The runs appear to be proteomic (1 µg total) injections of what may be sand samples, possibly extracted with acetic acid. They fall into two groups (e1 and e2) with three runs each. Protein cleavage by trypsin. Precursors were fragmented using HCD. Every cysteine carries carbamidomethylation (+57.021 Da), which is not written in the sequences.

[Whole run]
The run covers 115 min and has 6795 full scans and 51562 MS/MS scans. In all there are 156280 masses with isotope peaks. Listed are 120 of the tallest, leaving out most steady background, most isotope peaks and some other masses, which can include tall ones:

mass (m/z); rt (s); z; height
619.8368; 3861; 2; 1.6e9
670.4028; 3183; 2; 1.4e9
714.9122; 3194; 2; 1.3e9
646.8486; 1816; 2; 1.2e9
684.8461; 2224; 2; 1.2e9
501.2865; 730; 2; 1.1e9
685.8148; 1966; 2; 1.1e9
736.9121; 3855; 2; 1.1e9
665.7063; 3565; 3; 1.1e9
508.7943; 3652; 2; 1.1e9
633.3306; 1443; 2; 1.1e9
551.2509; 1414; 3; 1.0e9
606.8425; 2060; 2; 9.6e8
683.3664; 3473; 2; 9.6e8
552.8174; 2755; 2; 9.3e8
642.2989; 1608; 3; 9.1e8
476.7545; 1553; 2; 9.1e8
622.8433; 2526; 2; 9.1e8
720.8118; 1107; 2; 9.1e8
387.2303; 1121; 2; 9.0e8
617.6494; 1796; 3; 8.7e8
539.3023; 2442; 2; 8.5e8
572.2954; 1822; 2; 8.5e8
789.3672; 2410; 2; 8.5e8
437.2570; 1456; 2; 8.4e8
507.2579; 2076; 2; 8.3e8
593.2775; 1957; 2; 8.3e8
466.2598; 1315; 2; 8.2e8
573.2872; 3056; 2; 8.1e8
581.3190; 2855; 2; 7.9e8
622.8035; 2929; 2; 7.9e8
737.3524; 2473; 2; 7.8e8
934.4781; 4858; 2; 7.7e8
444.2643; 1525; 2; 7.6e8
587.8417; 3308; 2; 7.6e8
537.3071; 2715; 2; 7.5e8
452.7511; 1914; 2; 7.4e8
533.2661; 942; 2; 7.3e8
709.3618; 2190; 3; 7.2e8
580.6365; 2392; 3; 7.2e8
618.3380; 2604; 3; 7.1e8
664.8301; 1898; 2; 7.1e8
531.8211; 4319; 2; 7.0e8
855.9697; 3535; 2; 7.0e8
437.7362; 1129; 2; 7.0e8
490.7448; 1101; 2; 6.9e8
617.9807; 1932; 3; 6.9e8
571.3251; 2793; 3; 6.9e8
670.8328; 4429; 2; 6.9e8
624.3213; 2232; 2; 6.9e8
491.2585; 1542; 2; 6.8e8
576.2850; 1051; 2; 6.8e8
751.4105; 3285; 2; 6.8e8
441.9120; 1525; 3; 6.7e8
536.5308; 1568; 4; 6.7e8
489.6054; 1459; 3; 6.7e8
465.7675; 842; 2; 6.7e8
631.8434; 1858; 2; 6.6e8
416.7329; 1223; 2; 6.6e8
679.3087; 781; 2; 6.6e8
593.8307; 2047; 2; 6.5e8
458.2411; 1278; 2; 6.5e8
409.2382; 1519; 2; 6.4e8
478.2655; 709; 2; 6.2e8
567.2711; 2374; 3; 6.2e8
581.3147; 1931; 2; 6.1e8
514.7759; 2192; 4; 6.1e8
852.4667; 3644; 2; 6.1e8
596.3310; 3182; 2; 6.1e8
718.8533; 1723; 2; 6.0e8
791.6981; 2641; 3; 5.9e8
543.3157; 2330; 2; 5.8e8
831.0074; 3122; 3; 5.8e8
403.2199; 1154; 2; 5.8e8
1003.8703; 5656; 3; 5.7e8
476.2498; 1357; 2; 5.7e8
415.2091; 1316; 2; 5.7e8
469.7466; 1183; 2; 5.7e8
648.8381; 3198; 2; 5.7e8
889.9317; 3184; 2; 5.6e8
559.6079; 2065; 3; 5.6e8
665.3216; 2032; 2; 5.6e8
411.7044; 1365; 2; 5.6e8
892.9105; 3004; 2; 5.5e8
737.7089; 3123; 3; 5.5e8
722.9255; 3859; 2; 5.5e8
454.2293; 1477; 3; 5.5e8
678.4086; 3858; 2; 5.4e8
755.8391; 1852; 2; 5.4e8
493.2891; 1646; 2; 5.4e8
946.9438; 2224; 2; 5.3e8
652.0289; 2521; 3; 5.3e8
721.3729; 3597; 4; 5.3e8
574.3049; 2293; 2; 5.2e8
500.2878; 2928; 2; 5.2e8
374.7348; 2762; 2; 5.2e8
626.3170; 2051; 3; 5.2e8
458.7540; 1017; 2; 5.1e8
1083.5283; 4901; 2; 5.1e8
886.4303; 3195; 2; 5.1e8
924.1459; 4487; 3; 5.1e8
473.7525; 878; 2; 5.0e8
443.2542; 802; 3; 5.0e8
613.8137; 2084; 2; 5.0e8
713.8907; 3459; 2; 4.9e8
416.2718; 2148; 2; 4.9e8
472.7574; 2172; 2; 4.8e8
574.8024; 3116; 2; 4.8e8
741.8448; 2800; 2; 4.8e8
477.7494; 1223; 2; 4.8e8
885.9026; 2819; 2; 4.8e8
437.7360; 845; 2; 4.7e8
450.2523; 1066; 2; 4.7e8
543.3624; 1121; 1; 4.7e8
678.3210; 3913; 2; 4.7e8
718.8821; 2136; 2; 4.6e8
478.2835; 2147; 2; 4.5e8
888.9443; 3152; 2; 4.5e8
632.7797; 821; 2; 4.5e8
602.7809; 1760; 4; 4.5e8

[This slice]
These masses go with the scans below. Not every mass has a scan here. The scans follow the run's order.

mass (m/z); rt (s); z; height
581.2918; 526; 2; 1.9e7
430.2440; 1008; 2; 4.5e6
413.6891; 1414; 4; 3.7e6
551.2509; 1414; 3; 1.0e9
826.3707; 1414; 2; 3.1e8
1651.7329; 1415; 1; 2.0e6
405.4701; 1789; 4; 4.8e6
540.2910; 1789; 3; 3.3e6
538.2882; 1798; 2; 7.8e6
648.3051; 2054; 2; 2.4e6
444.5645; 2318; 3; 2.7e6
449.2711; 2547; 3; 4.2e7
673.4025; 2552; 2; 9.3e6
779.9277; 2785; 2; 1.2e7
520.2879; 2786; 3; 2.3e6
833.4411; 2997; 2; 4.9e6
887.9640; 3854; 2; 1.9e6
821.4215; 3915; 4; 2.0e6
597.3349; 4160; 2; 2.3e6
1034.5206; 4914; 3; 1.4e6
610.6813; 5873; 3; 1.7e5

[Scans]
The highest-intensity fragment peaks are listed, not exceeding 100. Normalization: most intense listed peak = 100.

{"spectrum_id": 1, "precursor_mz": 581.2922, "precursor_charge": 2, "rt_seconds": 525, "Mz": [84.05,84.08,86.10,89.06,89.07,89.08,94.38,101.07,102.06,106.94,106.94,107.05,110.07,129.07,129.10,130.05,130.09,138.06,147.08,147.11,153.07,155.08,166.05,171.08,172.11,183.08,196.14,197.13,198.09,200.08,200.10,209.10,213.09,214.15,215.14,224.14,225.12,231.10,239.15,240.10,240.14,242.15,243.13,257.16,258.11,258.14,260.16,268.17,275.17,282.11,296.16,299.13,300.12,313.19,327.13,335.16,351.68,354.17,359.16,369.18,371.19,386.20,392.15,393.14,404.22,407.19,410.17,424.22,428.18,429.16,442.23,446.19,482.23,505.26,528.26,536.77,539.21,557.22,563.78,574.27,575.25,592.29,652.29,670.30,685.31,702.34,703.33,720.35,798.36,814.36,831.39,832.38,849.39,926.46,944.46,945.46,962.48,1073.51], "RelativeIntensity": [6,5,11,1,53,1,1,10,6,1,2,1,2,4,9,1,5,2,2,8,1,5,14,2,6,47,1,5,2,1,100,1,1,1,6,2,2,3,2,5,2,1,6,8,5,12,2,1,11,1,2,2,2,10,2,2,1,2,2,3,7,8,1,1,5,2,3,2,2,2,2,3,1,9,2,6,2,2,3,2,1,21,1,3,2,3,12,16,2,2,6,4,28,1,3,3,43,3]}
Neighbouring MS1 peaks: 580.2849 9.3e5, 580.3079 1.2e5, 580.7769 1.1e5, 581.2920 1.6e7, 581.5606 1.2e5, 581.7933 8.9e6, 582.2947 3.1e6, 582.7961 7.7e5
Ions assigned: 200.10 (b2); 183.08 (b2-NH3); 962.48 (y8); 849.39 (y7); 592.29 (y5); 720.35 (y6); 703.33 (y6-NH3); 258.14 (y2-NH3); 86.10 (Imm-L/I); 275.17 (y2); 313.19 (b3); 101.07 (Imm-Q); 505.26 (y4); 129.10 (y1-H2O); 257.16 (y2-H2O); 386.20 (y3-H2O); 147.11 (y1); 371.19 (int. QLE); 84.05 (Imm-E-H2O); 243.13 (int. LE); 536.77 (y9-H2O 2+); 215.14 (int. LE-CO); 172.11 (a2); 102.06 (Imm-E); 831.39 (y7-H2O); 130.09 (y1-NH3); 258.11 (int. EQ); 404.22 (y3); 240.10 (int. EQ-H2O); 84.08 (Imm-K-NH3); 702.34 (y6-H2O); 945.46 (y8-NH3); 1073.51 (y9-NH3); 446.19 (int. EQST); 231.10 (int. TE); 944.46 (y8-H2O); 296.16 (b3-NH3); 424.22 (b4-H2O); 225.12 (int. LE-H2O); 442.23 (b4); 359.16 (int. TEQ); 214.15 (int. QL-CO); 242.15 (int. QL); 213.09 (int. TE-H2O); 351.68 (y6-H2O 2+)
Leading candidate: AQLEQSTEQK [very strong]

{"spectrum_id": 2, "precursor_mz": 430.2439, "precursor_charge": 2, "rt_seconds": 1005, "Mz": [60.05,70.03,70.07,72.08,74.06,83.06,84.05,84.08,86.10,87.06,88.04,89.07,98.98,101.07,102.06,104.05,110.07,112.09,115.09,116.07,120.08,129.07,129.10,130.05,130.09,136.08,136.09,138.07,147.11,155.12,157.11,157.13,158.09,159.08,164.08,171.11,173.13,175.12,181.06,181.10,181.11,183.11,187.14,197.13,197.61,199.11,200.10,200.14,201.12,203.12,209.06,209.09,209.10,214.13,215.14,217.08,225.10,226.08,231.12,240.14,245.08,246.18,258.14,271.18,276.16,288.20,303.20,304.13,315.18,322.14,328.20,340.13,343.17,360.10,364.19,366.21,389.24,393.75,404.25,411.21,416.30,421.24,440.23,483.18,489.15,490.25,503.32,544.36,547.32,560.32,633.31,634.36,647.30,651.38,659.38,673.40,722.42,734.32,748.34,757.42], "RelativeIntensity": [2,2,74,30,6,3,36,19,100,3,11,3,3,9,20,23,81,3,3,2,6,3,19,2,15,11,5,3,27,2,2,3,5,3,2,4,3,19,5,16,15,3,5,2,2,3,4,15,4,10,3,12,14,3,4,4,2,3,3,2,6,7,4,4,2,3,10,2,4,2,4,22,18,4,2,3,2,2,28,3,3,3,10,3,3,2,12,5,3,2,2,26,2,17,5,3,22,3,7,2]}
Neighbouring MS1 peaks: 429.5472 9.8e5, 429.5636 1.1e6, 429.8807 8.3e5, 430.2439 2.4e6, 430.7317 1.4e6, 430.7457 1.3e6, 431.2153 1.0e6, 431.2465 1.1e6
Ions assigned: 86.10 (Imm-L/I); 110.07 (Imm-H); 634.36 (y5-NH3); 722.42 (y6); 175.12 (y1); 651.38 (y5); 181.11 (a2); 209.10 (b2); 136.08 (Imm-Y); 158.09 (y1-NH3); 271.18 (y2-NH3); 288.20 (y2); 112.09 (Imm-R-NH3); 421.24 (parent-H2O 2+); 547.32 (y4-NH3); 60.05 (Imm-S); 364.19 (int. SYL); 157.11 (y1-H2O); 304.13 (int. ASY-H2O); 322.14 (int. ASY)
Leading candidate: HASYLLR [strong]

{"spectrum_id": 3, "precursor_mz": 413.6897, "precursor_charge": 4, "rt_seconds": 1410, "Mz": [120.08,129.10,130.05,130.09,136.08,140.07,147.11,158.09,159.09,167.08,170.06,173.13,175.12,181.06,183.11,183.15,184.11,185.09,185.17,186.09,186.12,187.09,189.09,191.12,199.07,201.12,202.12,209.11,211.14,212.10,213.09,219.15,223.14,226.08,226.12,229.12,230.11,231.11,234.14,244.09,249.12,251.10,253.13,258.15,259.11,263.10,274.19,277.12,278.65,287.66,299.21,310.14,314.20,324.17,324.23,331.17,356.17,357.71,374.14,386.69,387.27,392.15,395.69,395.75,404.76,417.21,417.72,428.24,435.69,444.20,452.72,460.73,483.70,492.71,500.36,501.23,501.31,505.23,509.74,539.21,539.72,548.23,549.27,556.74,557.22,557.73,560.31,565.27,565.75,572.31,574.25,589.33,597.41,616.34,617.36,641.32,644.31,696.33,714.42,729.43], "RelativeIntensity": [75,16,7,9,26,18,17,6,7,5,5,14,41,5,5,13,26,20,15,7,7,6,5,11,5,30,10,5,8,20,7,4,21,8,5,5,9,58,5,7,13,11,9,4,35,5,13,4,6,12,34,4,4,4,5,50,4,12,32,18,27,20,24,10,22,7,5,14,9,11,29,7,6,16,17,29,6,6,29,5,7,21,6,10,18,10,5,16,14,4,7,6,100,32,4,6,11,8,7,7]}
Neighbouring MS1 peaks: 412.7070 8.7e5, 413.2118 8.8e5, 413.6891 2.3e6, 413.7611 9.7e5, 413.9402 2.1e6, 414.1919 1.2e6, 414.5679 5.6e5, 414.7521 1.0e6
Ions assigned: 120.08 (Imm-F); 331.17 (y5 2+); 175.12 (y1); 259.11 (b2-H2O); 374.14 (b3-H2O); 501.23 (y8-NH3 2+); 452.72 (y7 2+); 509.74 (y8 2+); 395.69 (y6 2+); 223.14 (y3 2+); 392.15 (b3); 386.69 (y6-H2O 2+); 428.24 (y3-NH3); 565.75 (y9-NH3 2+); 249.12 (a2); 287.66 (y4 2+); 444.20 (y7-NH3 2+); 644.31 (y5-NH3); 574.25 (y9 2+); 278.65 (y4-H2O 2+); 158.09 (y1-NH3); 505.23 (b4); 277.12 (b2); 314.20 (y2-NH3)
Leading candidate: EFDLENNESENRR [very strong]

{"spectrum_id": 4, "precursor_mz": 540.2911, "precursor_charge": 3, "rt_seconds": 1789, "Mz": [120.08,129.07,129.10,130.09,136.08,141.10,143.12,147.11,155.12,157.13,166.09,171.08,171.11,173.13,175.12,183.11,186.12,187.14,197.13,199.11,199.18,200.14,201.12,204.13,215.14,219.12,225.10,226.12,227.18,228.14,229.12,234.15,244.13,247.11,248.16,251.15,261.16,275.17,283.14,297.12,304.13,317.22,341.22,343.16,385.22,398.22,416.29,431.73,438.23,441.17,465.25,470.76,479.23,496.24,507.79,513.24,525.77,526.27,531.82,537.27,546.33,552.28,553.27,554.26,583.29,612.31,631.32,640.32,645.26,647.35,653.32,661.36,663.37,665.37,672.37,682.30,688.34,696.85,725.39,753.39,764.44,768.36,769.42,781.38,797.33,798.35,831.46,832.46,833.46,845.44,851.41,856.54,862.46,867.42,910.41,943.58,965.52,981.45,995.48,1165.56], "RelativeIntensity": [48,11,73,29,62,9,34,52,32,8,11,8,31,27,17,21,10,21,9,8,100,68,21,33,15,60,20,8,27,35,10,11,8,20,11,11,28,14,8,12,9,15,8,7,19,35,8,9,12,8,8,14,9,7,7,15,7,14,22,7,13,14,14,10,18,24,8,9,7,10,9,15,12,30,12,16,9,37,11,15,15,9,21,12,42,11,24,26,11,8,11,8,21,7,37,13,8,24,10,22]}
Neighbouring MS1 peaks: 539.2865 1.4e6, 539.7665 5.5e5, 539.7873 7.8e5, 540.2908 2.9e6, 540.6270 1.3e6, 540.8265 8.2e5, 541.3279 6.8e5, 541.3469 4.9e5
Ions assigned: 199.18 (a2); 129.10 (y1-H2O); 147.11 (y1); 696.85 (y12 2+); 398.22 (y3); 130.09 (y1-NH3); 261.16 (y2); 227.18 (b2); 612.31 (y5); 1165.56 (y10); 862.46 (y7); 583.29 (y10 2+); 513.24 (y4); 753.39 (y13 2+); 725.39 (y6); 688.34 (y12-NH3 2+); 431.73 (y7 2+); 341.22 (b3); 244.13 (y2-NH3); 465.25 (int. HIVD); 845.44 (y7-NH3); 441.17 (int. DSTH); 631.32 (y11-NH3 2+); 525.77 (y9 2+); 343.16 (int. NID)
Leading candidate: IINIDSTHIVDHNK [very strong]
Further peaks fit a co-eluting peptide: VAIDEDGFSK (2+), giving 171.11 (b2); 234.15 (y2); 438.23 (y4); 553.27 (y5); 682.30 (y6); 797.33 (y7); 910.41 (y8); 981.45 (y9)

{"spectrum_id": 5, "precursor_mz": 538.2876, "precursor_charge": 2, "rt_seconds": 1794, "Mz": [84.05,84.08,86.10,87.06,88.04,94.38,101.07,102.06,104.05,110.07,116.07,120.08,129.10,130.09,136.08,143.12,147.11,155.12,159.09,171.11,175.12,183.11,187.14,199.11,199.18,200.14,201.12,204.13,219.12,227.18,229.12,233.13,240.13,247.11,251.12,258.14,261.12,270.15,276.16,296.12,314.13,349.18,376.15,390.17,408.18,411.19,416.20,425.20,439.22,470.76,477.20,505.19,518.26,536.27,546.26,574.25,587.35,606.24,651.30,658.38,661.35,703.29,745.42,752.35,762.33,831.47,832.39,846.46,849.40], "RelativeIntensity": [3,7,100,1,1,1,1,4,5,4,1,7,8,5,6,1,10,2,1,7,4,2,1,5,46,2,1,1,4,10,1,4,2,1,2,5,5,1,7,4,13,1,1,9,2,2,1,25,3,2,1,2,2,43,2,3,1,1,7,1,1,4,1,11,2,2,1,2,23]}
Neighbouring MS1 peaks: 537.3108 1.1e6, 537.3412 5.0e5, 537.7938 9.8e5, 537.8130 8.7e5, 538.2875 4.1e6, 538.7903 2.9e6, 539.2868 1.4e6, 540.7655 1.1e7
Ions assigned: 86.10 (Imm-L/I); 199.18 (a2); 536.27 (y4); 425.20 (y7 2+); 849.40 (y7); 314.13 (int. PTD); 752.35 (y6); 227.18 (b2); 147.11 (y1); 390.17 (int. PYE); 129.10 (y1-H2O); 171.11 (int. PT-CO); 276.16 (y2); 84.08 (Imm-K-NH3); 651.30 (y5); 136.08 (Imm-Y); 258.14 (y2-H2O); 130.09 (y1-NH3); 261.12 (int. PY); 199.11 (int. PT); 296.12 (int. PTD-H2O); 703.29 (int. PTDPYE); 102.06 (Imm-E); 233.13 (int. PY-CO); 84.05 (Imm-E-H2O); 439.22 (y3); 574.25 (int. PTDPY); 518.26 (y4-H2O); 505.19 (int. DPYE); 411.19 (int. PTDP); 376.15 (int. DPY); 88.04 (Imm-D); 477.20 (int. TDPY); 416.20 (y7-H2O 2+)
Leading candidate: ILPTDPYEK [very strong]

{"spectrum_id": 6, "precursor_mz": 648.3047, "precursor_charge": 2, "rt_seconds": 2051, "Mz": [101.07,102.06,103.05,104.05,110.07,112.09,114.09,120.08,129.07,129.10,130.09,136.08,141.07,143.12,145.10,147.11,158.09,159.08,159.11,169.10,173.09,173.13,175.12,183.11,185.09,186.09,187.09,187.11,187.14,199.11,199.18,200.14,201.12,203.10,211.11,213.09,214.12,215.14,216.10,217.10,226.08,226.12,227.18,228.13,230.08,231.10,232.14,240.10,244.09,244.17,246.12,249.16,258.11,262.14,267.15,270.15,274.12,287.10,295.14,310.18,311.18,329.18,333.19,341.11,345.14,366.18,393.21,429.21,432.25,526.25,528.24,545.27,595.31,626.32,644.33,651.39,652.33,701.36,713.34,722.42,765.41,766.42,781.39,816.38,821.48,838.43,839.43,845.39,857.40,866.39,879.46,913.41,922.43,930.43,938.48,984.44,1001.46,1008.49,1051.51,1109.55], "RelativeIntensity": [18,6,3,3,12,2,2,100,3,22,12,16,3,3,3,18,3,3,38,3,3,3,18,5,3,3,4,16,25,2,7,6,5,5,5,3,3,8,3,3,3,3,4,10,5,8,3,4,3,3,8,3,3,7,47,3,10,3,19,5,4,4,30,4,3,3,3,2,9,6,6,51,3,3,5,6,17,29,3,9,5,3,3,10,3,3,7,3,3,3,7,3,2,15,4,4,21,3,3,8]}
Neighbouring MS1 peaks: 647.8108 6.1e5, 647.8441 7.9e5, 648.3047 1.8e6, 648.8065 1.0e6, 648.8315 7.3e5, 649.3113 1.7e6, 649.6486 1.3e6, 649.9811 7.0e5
Ions assigned: 120.08 (Imm-F); 545.27 (y5); 267.15 (a2); 333.19 (y3); 701.36 (y7); 1001.46 (y10); 295.14 (b2); 175.12 (y1); 930.43 (y9); 816.38 (y8); 528.24 (y5-NH3); 230.08 (int. ND); 644.33 (y6); 984.44 (y10-NH3); 158.09 (y1-NH3); 213.09 (int. PD); 186.09 (int. AN); 626.32 (y6-H2O); 185.09 (int. PD-CO); 287.10 (int. NDG); 366.18 (b3); 141.07 (int. TG-H2O); 232.14 (y2); 159.08 (int. TG); 913.41 (y9-NH3); 112.09 (Imm-R-NH3)
Leading candidate: FFANDGVPDTGR [very strong]

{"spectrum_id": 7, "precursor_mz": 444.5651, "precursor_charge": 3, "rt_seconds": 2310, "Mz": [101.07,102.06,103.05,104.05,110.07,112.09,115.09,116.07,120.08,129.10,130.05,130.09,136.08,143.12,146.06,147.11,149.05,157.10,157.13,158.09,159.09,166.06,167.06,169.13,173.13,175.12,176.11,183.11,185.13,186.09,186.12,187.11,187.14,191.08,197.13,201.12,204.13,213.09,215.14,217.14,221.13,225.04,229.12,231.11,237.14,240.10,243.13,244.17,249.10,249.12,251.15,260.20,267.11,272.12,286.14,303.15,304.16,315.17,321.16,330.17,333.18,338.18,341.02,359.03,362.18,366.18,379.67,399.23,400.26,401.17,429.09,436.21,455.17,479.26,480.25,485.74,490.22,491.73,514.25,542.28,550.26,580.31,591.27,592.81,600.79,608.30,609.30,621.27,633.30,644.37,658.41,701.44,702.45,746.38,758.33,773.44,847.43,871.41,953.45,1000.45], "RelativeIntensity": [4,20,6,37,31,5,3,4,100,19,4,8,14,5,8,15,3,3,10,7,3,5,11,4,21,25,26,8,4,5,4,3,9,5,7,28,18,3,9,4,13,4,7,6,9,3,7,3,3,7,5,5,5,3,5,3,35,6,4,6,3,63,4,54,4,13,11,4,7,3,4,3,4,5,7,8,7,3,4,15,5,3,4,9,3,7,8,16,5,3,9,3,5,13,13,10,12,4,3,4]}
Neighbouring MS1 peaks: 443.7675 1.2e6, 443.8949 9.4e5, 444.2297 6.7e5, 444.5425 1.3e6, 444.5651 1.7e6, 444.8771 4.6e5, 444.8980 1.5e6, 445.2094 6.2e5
Ions assigned: 120.08 (Imm-F); 338.18 (y2); 175.12 (y1); 542.28 (y8 2+); 136.08 (Imm-Y); 221.13 (a2); 592.81 (y9 2+); 485.74 (y7 2+); 249.12 (b2); 158.09 (y1-NH3); 608.30 (b5-H2O); 231.11 (b2-H2O); 550.26 (y4); 112.09 (Imm-R-NH3); 321.16 (y2-NH3); 953.45 (y7-NH3)
Leading candidate: FTLTYRPDYR [very strong]
Further peaks fit a co-eluting peptide: MSLELHMADER (3+), giving 304.16 (y2); 490.22 (y4); 621.27 (y5); 758.33 (y6); 871.41 (y7); 1000.45 (y8)

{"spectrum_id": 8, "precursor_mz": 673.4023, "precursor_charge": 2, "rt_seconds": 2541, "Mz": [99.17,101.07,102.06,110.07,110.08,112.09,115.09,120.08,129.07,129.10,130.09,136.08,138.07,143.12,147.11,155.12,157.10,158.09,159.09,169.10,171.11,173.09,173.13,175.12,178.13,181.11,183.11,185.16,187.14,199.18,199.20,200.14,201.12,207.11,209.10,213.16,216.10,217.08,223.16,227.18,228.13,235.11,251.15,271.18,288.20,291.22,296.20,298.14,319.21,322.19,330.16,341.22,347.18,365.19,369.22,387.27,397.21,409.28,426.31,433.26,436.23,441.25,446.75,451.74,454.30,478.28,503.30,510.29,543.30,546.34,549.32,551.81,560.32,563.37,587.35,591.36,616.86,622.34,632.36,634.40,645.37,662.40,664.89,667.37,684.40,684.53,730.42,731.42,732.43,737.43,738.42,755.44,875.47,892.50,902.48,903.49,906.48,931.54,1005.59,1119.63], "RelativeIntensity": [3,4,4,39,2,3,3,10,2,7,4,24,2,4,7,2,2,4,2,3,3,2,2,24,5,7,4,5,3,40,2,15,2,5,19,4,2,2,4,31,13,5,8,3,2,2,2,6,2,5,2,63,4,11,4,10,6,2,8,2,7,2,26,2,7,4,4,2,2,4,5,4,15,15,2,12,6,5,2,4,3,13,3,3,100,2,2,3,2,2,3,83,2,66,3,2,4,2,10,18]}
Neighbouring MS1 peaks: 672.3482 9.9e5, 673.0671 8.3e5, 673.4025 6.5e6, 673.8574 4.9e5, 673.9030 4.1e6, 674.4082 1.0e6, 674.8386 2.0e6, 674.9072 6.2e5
Ions assigned: 684.40 (y6); 755.44 (y7); 892.50 (y8); 341.22 (b3); 199.18 (a2); 110.07 (Imm-H); 227.18 (b2); 446.75 (y8 2+); 175.12 (y1); 209.10 (int. HA); 1119.63 (y10); 563.37 (a5); 560.32 (y10 2+); 200.14 (int. IN-CO); 228.13 (int. IN); 662.40 (b6); 591.36 (b5); 365.19 (int. NLH); 1005.59 (y9); 387.27 (y3); 426.31 (a4); 251.15 (int. LH); 454.30 (b4); 436.23 (int. NLHA); 181.11 (int. HA-CO); 397.21 (int. PAEV); 616.86 (y11 2+); 298.14 (int. PAE); 322.19 (int. LHA); 185.16 (int. VL-CO); 634.40 (a6); 102.06 (Imm-E); 503.30 (y9 2+); 213.16 (int. VL); 478.28 (int. INLH); 158.09 (y1-NH3); 223.16 (int. LH-CO); 369.22 (y7-H2O 2+); 551.81 (y10-NH3 2+); 664.89 (parent-NH3 2+); 271.18 (y2-NH3); 738.42 (y7-NH3); 169.10 (int. AP); 112.09 (Imm-R-NH3); 667.37 (y6-NH3); 645.37 (b6-NH3); 288.20 (y2); 875.47 (y8-NH3); 510.29 (int. PAEVL); 737.43 (y7-H2O); 587.35 (y5)
Leading candidate: LINLHAPAEVLR [very strong]

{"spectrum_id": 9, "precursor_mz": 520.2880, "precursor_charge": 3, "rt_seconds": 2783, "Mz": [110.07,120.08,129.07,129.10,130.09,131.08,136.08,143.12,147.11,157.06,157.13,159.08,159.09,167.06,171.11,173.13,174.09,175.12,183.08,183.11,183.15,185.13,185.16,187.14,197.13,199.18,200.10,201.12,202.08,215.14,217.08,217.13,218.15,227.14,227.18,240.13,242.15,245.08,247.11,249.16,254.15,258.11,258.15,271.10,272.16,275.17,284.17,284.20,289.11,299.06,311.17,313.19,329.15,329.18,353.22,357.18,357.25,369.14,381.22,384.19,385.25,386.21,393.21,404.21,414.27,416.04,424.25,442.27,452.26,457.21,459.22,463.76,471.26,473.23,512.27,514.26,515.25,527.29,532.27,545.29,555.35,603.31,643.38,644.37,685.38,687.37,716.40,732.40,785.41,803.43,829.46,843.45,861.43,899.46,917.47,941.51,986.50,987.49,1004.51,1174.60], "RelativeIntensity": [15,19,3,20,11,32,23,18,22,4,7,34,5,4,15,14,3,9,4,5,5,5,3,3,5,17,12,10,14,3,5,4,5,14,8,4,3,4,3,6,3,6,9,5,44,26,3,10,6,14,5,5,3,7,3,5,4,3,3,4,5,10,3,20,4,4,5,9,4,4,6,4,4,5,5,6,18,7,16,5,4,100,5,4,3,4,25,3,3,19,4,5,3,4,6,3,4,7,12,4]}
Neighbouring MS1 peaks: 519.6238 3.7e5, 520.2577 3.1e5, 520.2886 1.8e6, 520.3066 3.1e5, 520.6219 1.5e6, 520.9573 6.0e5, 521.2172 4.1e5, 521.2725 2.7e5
Ions assigned: 603.31 (y6); 272.16 (b3); 159.08 (b2); 131.08 (a2); 275.17 (y3); 716.40 (y7); 147.11 (y1); 404.21 (y4); 129.10 (y1-H2O); 803.43 (y8); 515.25 (y5-NH3); 143.12 (int. IG-CO); 199.18 (int. LI-CO); 532.27 (y5); 171.11 (int. IG); 202.08 (int. SN); 1004.51 (y10); 200.10 (int. AQ); 130.09 (y1-NH3); 284.20 (int. LIG); 386.21 (y4-H2O); 201.12 (y2-NH3); 442.27 (b5); 258.15 (y3-NH3); 227.18 (int. LI); 987.49 (y10-NH3); 157.13 (int. AL-CO); 514.26 (y5-H2O); 917.47 (y9); 258.11 (int. QE); 289.11 (int. SNS); 385.25 (b4); 218.15 (y2); 185.13 (int. AL); 271.10 (int. SNS-H2O); 843.45 (b9); 313.19 (int. LAQ); 424.25 (b5-H2O); 1174.60 (y12); 986.50 (y10-H2O); 899.46 (y9-H2O); 357.25 (a4); 555.35 (b6); 414.27 (a5); 254.15 (b3-H2O); 129.07 (int. GA); 174.09 (int. SN-CO); 393.21 (y8-H2O 2+); 329.15 (int. AQE)
Leading candidate: SALIGLSNSLAQEGAK [very strong]

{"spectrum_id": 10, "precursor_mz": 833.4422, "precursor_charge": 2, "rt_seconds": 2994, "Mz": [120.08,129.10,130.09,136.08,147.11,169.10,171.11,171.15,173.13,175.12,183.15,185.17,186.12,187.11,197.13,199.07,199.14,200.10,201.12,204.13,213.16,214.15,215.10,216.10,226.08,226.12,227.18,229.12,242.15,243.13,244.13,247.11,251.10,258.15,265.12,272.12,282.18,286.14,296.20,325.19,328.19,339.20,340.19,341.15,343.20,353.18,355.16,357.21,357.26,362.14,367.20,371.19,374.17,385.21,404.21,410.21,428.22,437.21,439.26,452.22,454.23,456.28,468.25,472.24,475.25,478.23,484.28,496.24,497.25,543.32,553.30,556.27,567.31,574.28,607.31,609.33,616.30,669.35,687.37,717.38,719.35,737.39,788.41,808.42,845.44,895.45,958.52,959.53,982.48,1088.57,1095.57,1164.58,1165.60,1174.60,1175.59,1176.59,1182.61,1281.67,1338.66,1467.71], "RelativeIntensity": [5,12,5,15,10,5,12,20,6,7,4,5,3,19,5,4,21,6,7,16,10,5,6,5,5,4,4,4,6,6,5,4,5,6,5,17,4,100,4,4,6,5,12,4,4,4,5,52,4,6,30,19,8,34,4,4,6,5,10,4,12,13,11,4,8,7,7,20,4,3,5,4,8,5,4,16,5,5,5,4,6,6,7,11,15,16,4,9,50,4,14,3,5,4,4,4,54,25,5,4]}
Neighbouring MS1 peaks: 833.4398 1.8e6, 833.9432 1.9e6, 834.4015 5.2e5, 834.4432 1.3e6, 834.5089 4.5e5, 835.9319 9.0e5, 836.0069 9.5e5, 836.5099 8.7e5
Ions assigned: 286.14 (b3); 1182.61 (y11); 357.21 (a4); 982.48 (y9); 385.21 (b4); 367.20 (y3); 1281.67 (y12); 496.24 (y4); 371.19 (int. QLE); 187.11 (y2-NH3); 272.12 (int. GDV); 609.33 (y5); 895.45 (y8); 204.13 (y2); 136.08 (Imm-Y); 1095.57 (y10); 456.28 (a5); 129.10 (y1-H2O); 171.11 (b2); 808.42 (y7); 147.11 (y1); 374.17 (int. SSAQ); 484.28 (b5); 201.12 (int. SI); 478.23 (y4-H2O); 258.15 (a3); 173.13 (int. SI-CO); 737.39 (y6); 215.10 (int. DV); 242.15 (int. QL); 200.10 (int. AQ); 243.13 (int. LE); 553.30 (b6-H2O); 130.09 (y1-NH3); 214.15 (int. QL-CO); 353.18 (int. QLE-H2O); 1164.58 (y11-H2O); 186.12 (y2-H2O)
Leading candidate: LGDVVSISSAQLEYGK [very strong]
Further peaks fit a co-eluting peptide: VVEYSELGAELAEQK (2+), giving 199.14 (b2); 328.19 (b3); 404.21 (y3); 475.25 (y4); 717.38 (y6); 788.41 (y7); 845.44 (y8); 958.52 (y9); 1174.60 (y11)

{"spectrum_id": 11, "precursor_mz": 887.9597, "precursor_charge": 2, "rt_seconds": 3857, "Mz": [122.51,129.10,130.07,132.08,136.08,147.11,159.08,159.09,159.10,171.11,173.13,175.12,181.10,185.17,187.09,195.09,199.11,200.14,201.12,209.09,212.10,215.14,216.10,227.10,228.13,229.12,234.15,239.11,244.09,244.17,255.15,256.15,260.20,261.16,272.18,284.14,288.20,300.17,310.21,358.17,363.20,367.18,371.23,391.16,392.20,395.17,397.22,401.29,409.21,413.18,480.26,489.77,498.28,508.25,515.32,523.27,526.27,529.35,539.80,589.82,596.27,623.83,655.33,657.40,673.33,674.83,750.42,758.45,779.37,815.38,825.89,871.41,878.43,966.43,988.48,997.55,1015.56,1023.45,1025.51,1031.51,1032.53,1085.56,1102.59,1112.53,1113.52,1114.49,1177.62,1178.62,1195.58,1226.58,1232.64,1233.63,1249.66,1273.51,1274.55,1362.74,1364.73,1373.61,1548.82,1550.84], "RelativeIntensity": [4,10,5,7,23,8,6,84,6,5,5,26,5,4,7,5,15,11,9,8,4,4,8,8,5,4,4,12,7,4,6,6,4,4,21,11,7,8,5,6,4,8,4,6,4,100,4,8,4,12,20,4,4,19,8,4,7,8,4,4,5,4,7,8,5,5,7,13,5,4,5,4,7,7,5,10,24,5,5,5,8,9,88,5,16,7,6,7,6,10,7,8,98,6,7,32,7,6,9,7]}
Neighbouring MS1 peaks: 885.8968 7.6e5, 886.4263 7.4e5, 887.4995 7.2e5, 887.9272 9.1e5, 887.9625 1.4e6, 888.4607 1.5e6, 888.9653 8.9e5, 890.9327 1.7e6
Ions assigned: 395.17 (b3-H2O); 1249.66 (y10); 1102.59 (y9); 159.09 (Imm-W); 1362.74 (y11); 175.12 (y1); 1015.56 (y8); 272.18 (int. WL-CO); 508.25 (b4-H2O); 199.11 (a2); 758.45 (y6); 413.18 (b3); 284.14 (int. PW); 997.55 (y8-H2O); 1548.82 (y12); 1085.56 (y9-NH3); 227.10 (b2); 529.35 (y4); 300.17 (int. WL); 657.40 (y5); 401.29 (y3); 209.09 (b2-H2O); 288.20 (y2); 526.27 (b4); 655.33 (b5-H2O); 256.15 (int. PW-CO); 358.17 (int. QTQ); 673.33 (b5); 261.16 (int. LF); 397.22 (int. PWL)
Leading candidate: EPWLFSEQTQQIIR [very strong]

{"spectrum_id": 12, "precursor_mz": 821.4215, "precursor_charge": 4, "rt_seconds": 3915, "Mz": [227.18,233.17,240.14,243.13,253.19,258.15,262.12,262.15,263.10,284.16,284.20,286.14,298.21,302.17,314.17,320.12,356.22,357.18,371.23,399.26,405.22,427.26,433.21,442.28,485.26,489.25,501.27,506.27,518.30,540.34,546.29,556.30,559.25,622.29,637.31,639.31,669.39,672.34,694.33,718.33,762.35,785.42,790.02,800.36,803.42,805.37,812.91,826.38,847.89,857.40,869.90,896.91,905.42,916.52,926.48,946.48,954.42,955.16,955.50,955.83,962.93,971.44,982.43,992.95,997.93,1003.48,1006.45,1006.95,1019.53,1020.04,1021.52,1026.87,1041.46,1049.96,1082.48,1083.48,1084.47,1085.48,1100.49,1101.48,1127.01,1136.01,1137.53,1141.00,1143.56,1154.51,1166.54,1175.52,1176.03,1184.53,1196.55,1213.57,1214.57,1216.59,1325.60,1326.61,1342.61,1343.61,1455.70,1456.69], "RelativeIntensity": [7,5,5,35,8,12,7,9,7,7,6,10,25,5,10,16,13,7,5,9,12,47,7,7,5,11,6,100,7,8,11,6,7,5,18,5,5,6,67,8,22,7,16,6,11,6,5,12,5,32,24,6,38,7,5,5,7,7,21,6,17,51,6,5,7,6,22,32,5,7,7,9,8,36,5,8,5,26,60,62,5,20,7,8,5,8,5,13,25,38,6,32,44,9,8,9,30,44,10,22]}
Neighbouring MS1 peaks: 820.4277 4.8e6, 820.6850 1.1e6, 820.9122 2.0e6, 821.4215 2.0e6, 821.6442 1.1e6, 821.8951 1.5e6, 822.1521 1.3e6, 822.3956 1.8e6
Ions assigned: none made
Leading candidate: unidentified

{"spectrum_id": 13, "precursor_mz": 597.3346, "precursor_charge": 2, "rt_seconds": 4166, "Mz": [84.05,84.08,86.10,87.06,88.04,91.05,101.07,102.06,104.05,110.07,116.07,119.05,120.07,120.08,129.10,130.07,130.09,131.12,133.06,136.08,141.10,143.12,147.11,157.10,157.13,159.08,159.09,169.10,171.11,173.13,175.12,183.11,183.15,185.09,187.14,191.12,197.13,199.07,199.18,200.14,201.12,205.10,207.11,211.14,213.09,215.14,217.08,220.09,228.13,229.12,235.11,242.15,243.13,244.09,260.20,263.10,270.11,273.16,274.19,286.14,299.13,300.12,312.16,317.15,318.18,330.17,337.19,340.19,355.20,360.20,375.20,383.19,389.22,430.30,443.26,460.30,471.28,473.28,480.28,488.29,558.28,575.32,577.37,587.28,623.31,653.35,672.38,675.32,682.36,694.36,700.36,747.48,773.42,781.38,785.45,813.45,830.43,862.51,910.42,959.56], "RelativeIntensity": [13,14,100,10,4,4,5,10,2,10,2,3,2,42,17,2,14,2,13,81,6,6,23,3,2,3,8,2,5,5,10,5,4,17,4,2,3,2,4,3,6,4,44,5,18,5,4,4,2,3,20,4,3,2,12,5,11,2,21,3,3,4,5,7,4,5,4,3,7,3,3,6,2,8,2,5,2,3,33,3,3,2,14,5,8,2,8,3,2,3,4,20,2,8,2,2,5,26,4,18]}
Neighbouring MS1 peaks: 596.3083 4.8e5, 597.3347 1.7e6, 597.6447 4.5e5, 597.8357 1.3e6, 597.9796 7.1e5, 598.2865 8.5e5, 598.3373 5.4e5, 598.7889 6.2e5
Ions assigned: 86.10 (Imm-L/I); 136.08 (Imm-Y); 207.11 (a2); 120.08 (Imm-F); 480.28 (y9 2+); 862.51 (y8); 147.11 (y1); 747.48 (y7); 235.11 (b2); 213.09 (int. PD); 959.56 (y9); 129.10 (y1-H2O); 185.09 (int. PD-CO); 84.08 (Imm-K-NH3); 577.37 (y5); 130.09 (y1-NH3); 260.20 (y2); 270.11 (int. PDG); 430.30 (y4); 383.19 (int. PDGL); 141.10 (int. AP-CO); 143.12 (int. GL-CO); 587.28 (int. PDGLFG); 171.11 (int. GL); 318.18 (int. GLF); 205.10 (int. FG); 88.04 (Imm-D); 375.20 (int. GLFG); 286.14 (int. DGL); 471.28 (y9-H2O 2+); 169.10 (int. AP)
Leading candidate: YAPDGLFGLLK [very strong]
Further peaks fit a co-eluting peptide: ISELLDPLESAYADVR (3+), giving 175.12 (y1); 201.12 (b2); 274.19 (y2); 330.17 (b3); 389.22 (y3); 623.31 (y5); 694.36 (y6); 781.38 (y7); 910.42 (y8)

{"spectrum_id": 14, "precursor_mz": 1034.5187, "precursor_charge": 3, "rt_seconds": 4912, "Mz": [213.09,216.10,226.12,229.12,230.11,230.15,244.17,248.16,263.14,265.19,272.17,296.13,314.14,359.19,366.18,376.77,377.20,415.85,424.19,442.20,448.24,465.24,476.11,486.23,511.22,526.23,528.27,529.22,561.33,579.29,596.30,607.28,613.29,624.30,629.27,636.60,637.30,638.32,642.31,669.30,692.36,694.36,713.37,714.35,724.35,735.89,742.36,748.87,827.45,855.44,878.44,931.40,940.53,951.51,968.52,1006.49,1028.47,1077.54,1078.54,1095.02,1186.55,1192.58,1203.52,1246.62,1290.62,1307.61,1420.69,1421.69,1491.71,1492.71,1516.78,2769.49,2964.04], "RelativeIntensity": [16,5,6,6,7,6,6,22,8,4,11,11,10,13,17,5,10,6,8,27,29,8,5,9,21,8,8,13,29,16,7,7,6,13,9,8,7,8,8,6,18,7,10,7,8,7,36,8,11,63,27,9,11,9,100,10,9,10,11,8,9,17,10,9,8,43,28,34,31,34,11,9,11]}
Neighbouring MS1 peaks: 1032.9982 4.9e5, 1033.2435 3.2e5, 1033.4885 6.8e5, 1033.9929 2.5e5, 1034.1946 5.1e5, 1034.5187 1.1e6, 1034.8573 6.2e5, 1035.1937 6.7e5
Ions assigned: 968.52 (b8); 855.44 (b7); 1307.61 (y11); 742.36 (b6); 1492.71 (y13 isotope); 1421.69 (y12 isotope); 1491.71 (y13); 448.24 (y4); 561.33 (y5); 1420.69 (y12); 442.20 (int. PDTQ); 878.44 (y7); 248.16 (y2); 692.36 (y6); 366.18 (b3); 1192.58 (y10); 579.29 (b5); 213.09 (int. PD); 529.22 (int. PDTQS); 359.19 (y3-H2O); 296.13 (int. PDT-H2O); 1078.54 (y9 isotope); 827.45 (a7); 940.53 (a8); 314.14 (int. PDT); 1006.49 (y8); 1077.54 (y9); 377.20 (y3); 951.51 (b8-NH3); 748.87 (b13 2+); 642.31 (int. PDTQSL); 724.35 (b6-H2O); 465.24 (b4); 230.11 (int. TQ); 229.12 (b2); 230.15 (y2-H2O); 216.10 (int. QS)
Leading candidate: IDHVNYLLPDTQSLALDDAQWMLAETK via the M+1 peak [very strong]

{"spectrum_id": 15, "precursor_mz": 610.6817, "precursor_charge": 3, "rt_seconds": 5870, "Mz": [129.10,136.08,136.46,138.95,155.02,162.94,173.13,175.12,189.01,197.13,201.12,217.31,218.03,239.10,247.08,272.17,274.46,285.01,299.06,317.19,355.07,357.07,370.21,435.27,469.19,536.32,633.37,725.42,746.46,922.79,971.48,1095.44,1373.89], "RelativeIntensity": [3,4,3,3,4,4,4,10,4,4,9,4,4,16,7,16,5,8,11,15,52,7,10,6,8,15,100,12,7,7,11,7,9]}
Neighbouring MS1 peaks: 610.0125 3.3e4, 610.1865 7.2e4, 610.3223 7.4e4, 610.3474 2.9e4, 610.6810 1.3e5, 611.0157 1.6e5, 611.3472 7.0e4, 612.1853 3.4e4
Ions assigned: 633.37 (y5); 317.19 (y5 2+); 536.32 (y4); 725.42 (b6); 971.48 (b8); 370.21 (b3); 175.12 (y1); 746.46 (y6); 247.08 (int. MD); 435.27 (y3)
Leading candidate: QLQLELMDLIPTFIR [very strong]

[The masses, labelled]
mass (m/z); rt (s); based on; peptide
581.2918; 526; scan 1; AQLEQSTEQK
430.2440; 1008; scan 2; HASYLLR
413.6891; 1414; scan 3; EFDLENNESENRR
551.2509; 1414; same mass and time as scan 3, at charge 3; EFDLENNESENRR
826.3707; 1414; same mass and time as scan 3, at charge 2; EFDLENNESENRR
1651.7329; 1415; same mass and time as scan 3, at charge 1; EFDLENNESENRR
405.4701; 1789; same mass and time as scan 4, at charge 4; IINIDSTHIVDHNK
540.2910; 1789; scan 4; IINIDSTHIVDHNK
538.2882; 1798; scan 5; ILPTDPYEK
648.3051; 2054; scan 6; FFANDGVPDTGR
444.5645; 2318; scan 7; FTLTYRPDYR
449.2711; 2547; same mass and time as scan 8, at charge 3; LINLHAPAEVLR
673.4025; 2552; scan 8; LINLHAPAEVLR
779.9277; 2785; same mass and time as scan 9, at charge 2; SALIGLSNSLAQEGAK
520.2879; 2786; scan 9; SALIGLSNSLAQEGAK
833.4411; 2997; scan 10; LGDVVSISSAQLEYGK
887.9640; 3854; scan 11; EPWLFSEQTQQIIR
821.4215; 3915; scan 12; unknown
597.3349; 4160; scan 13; YAPDGLFGLLK
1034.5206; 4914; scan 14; IDHVNYLLPDTQSLALDDAQWMLAETK via the M+1 peak
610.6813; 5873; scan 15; QLQLELMDLIPTFIR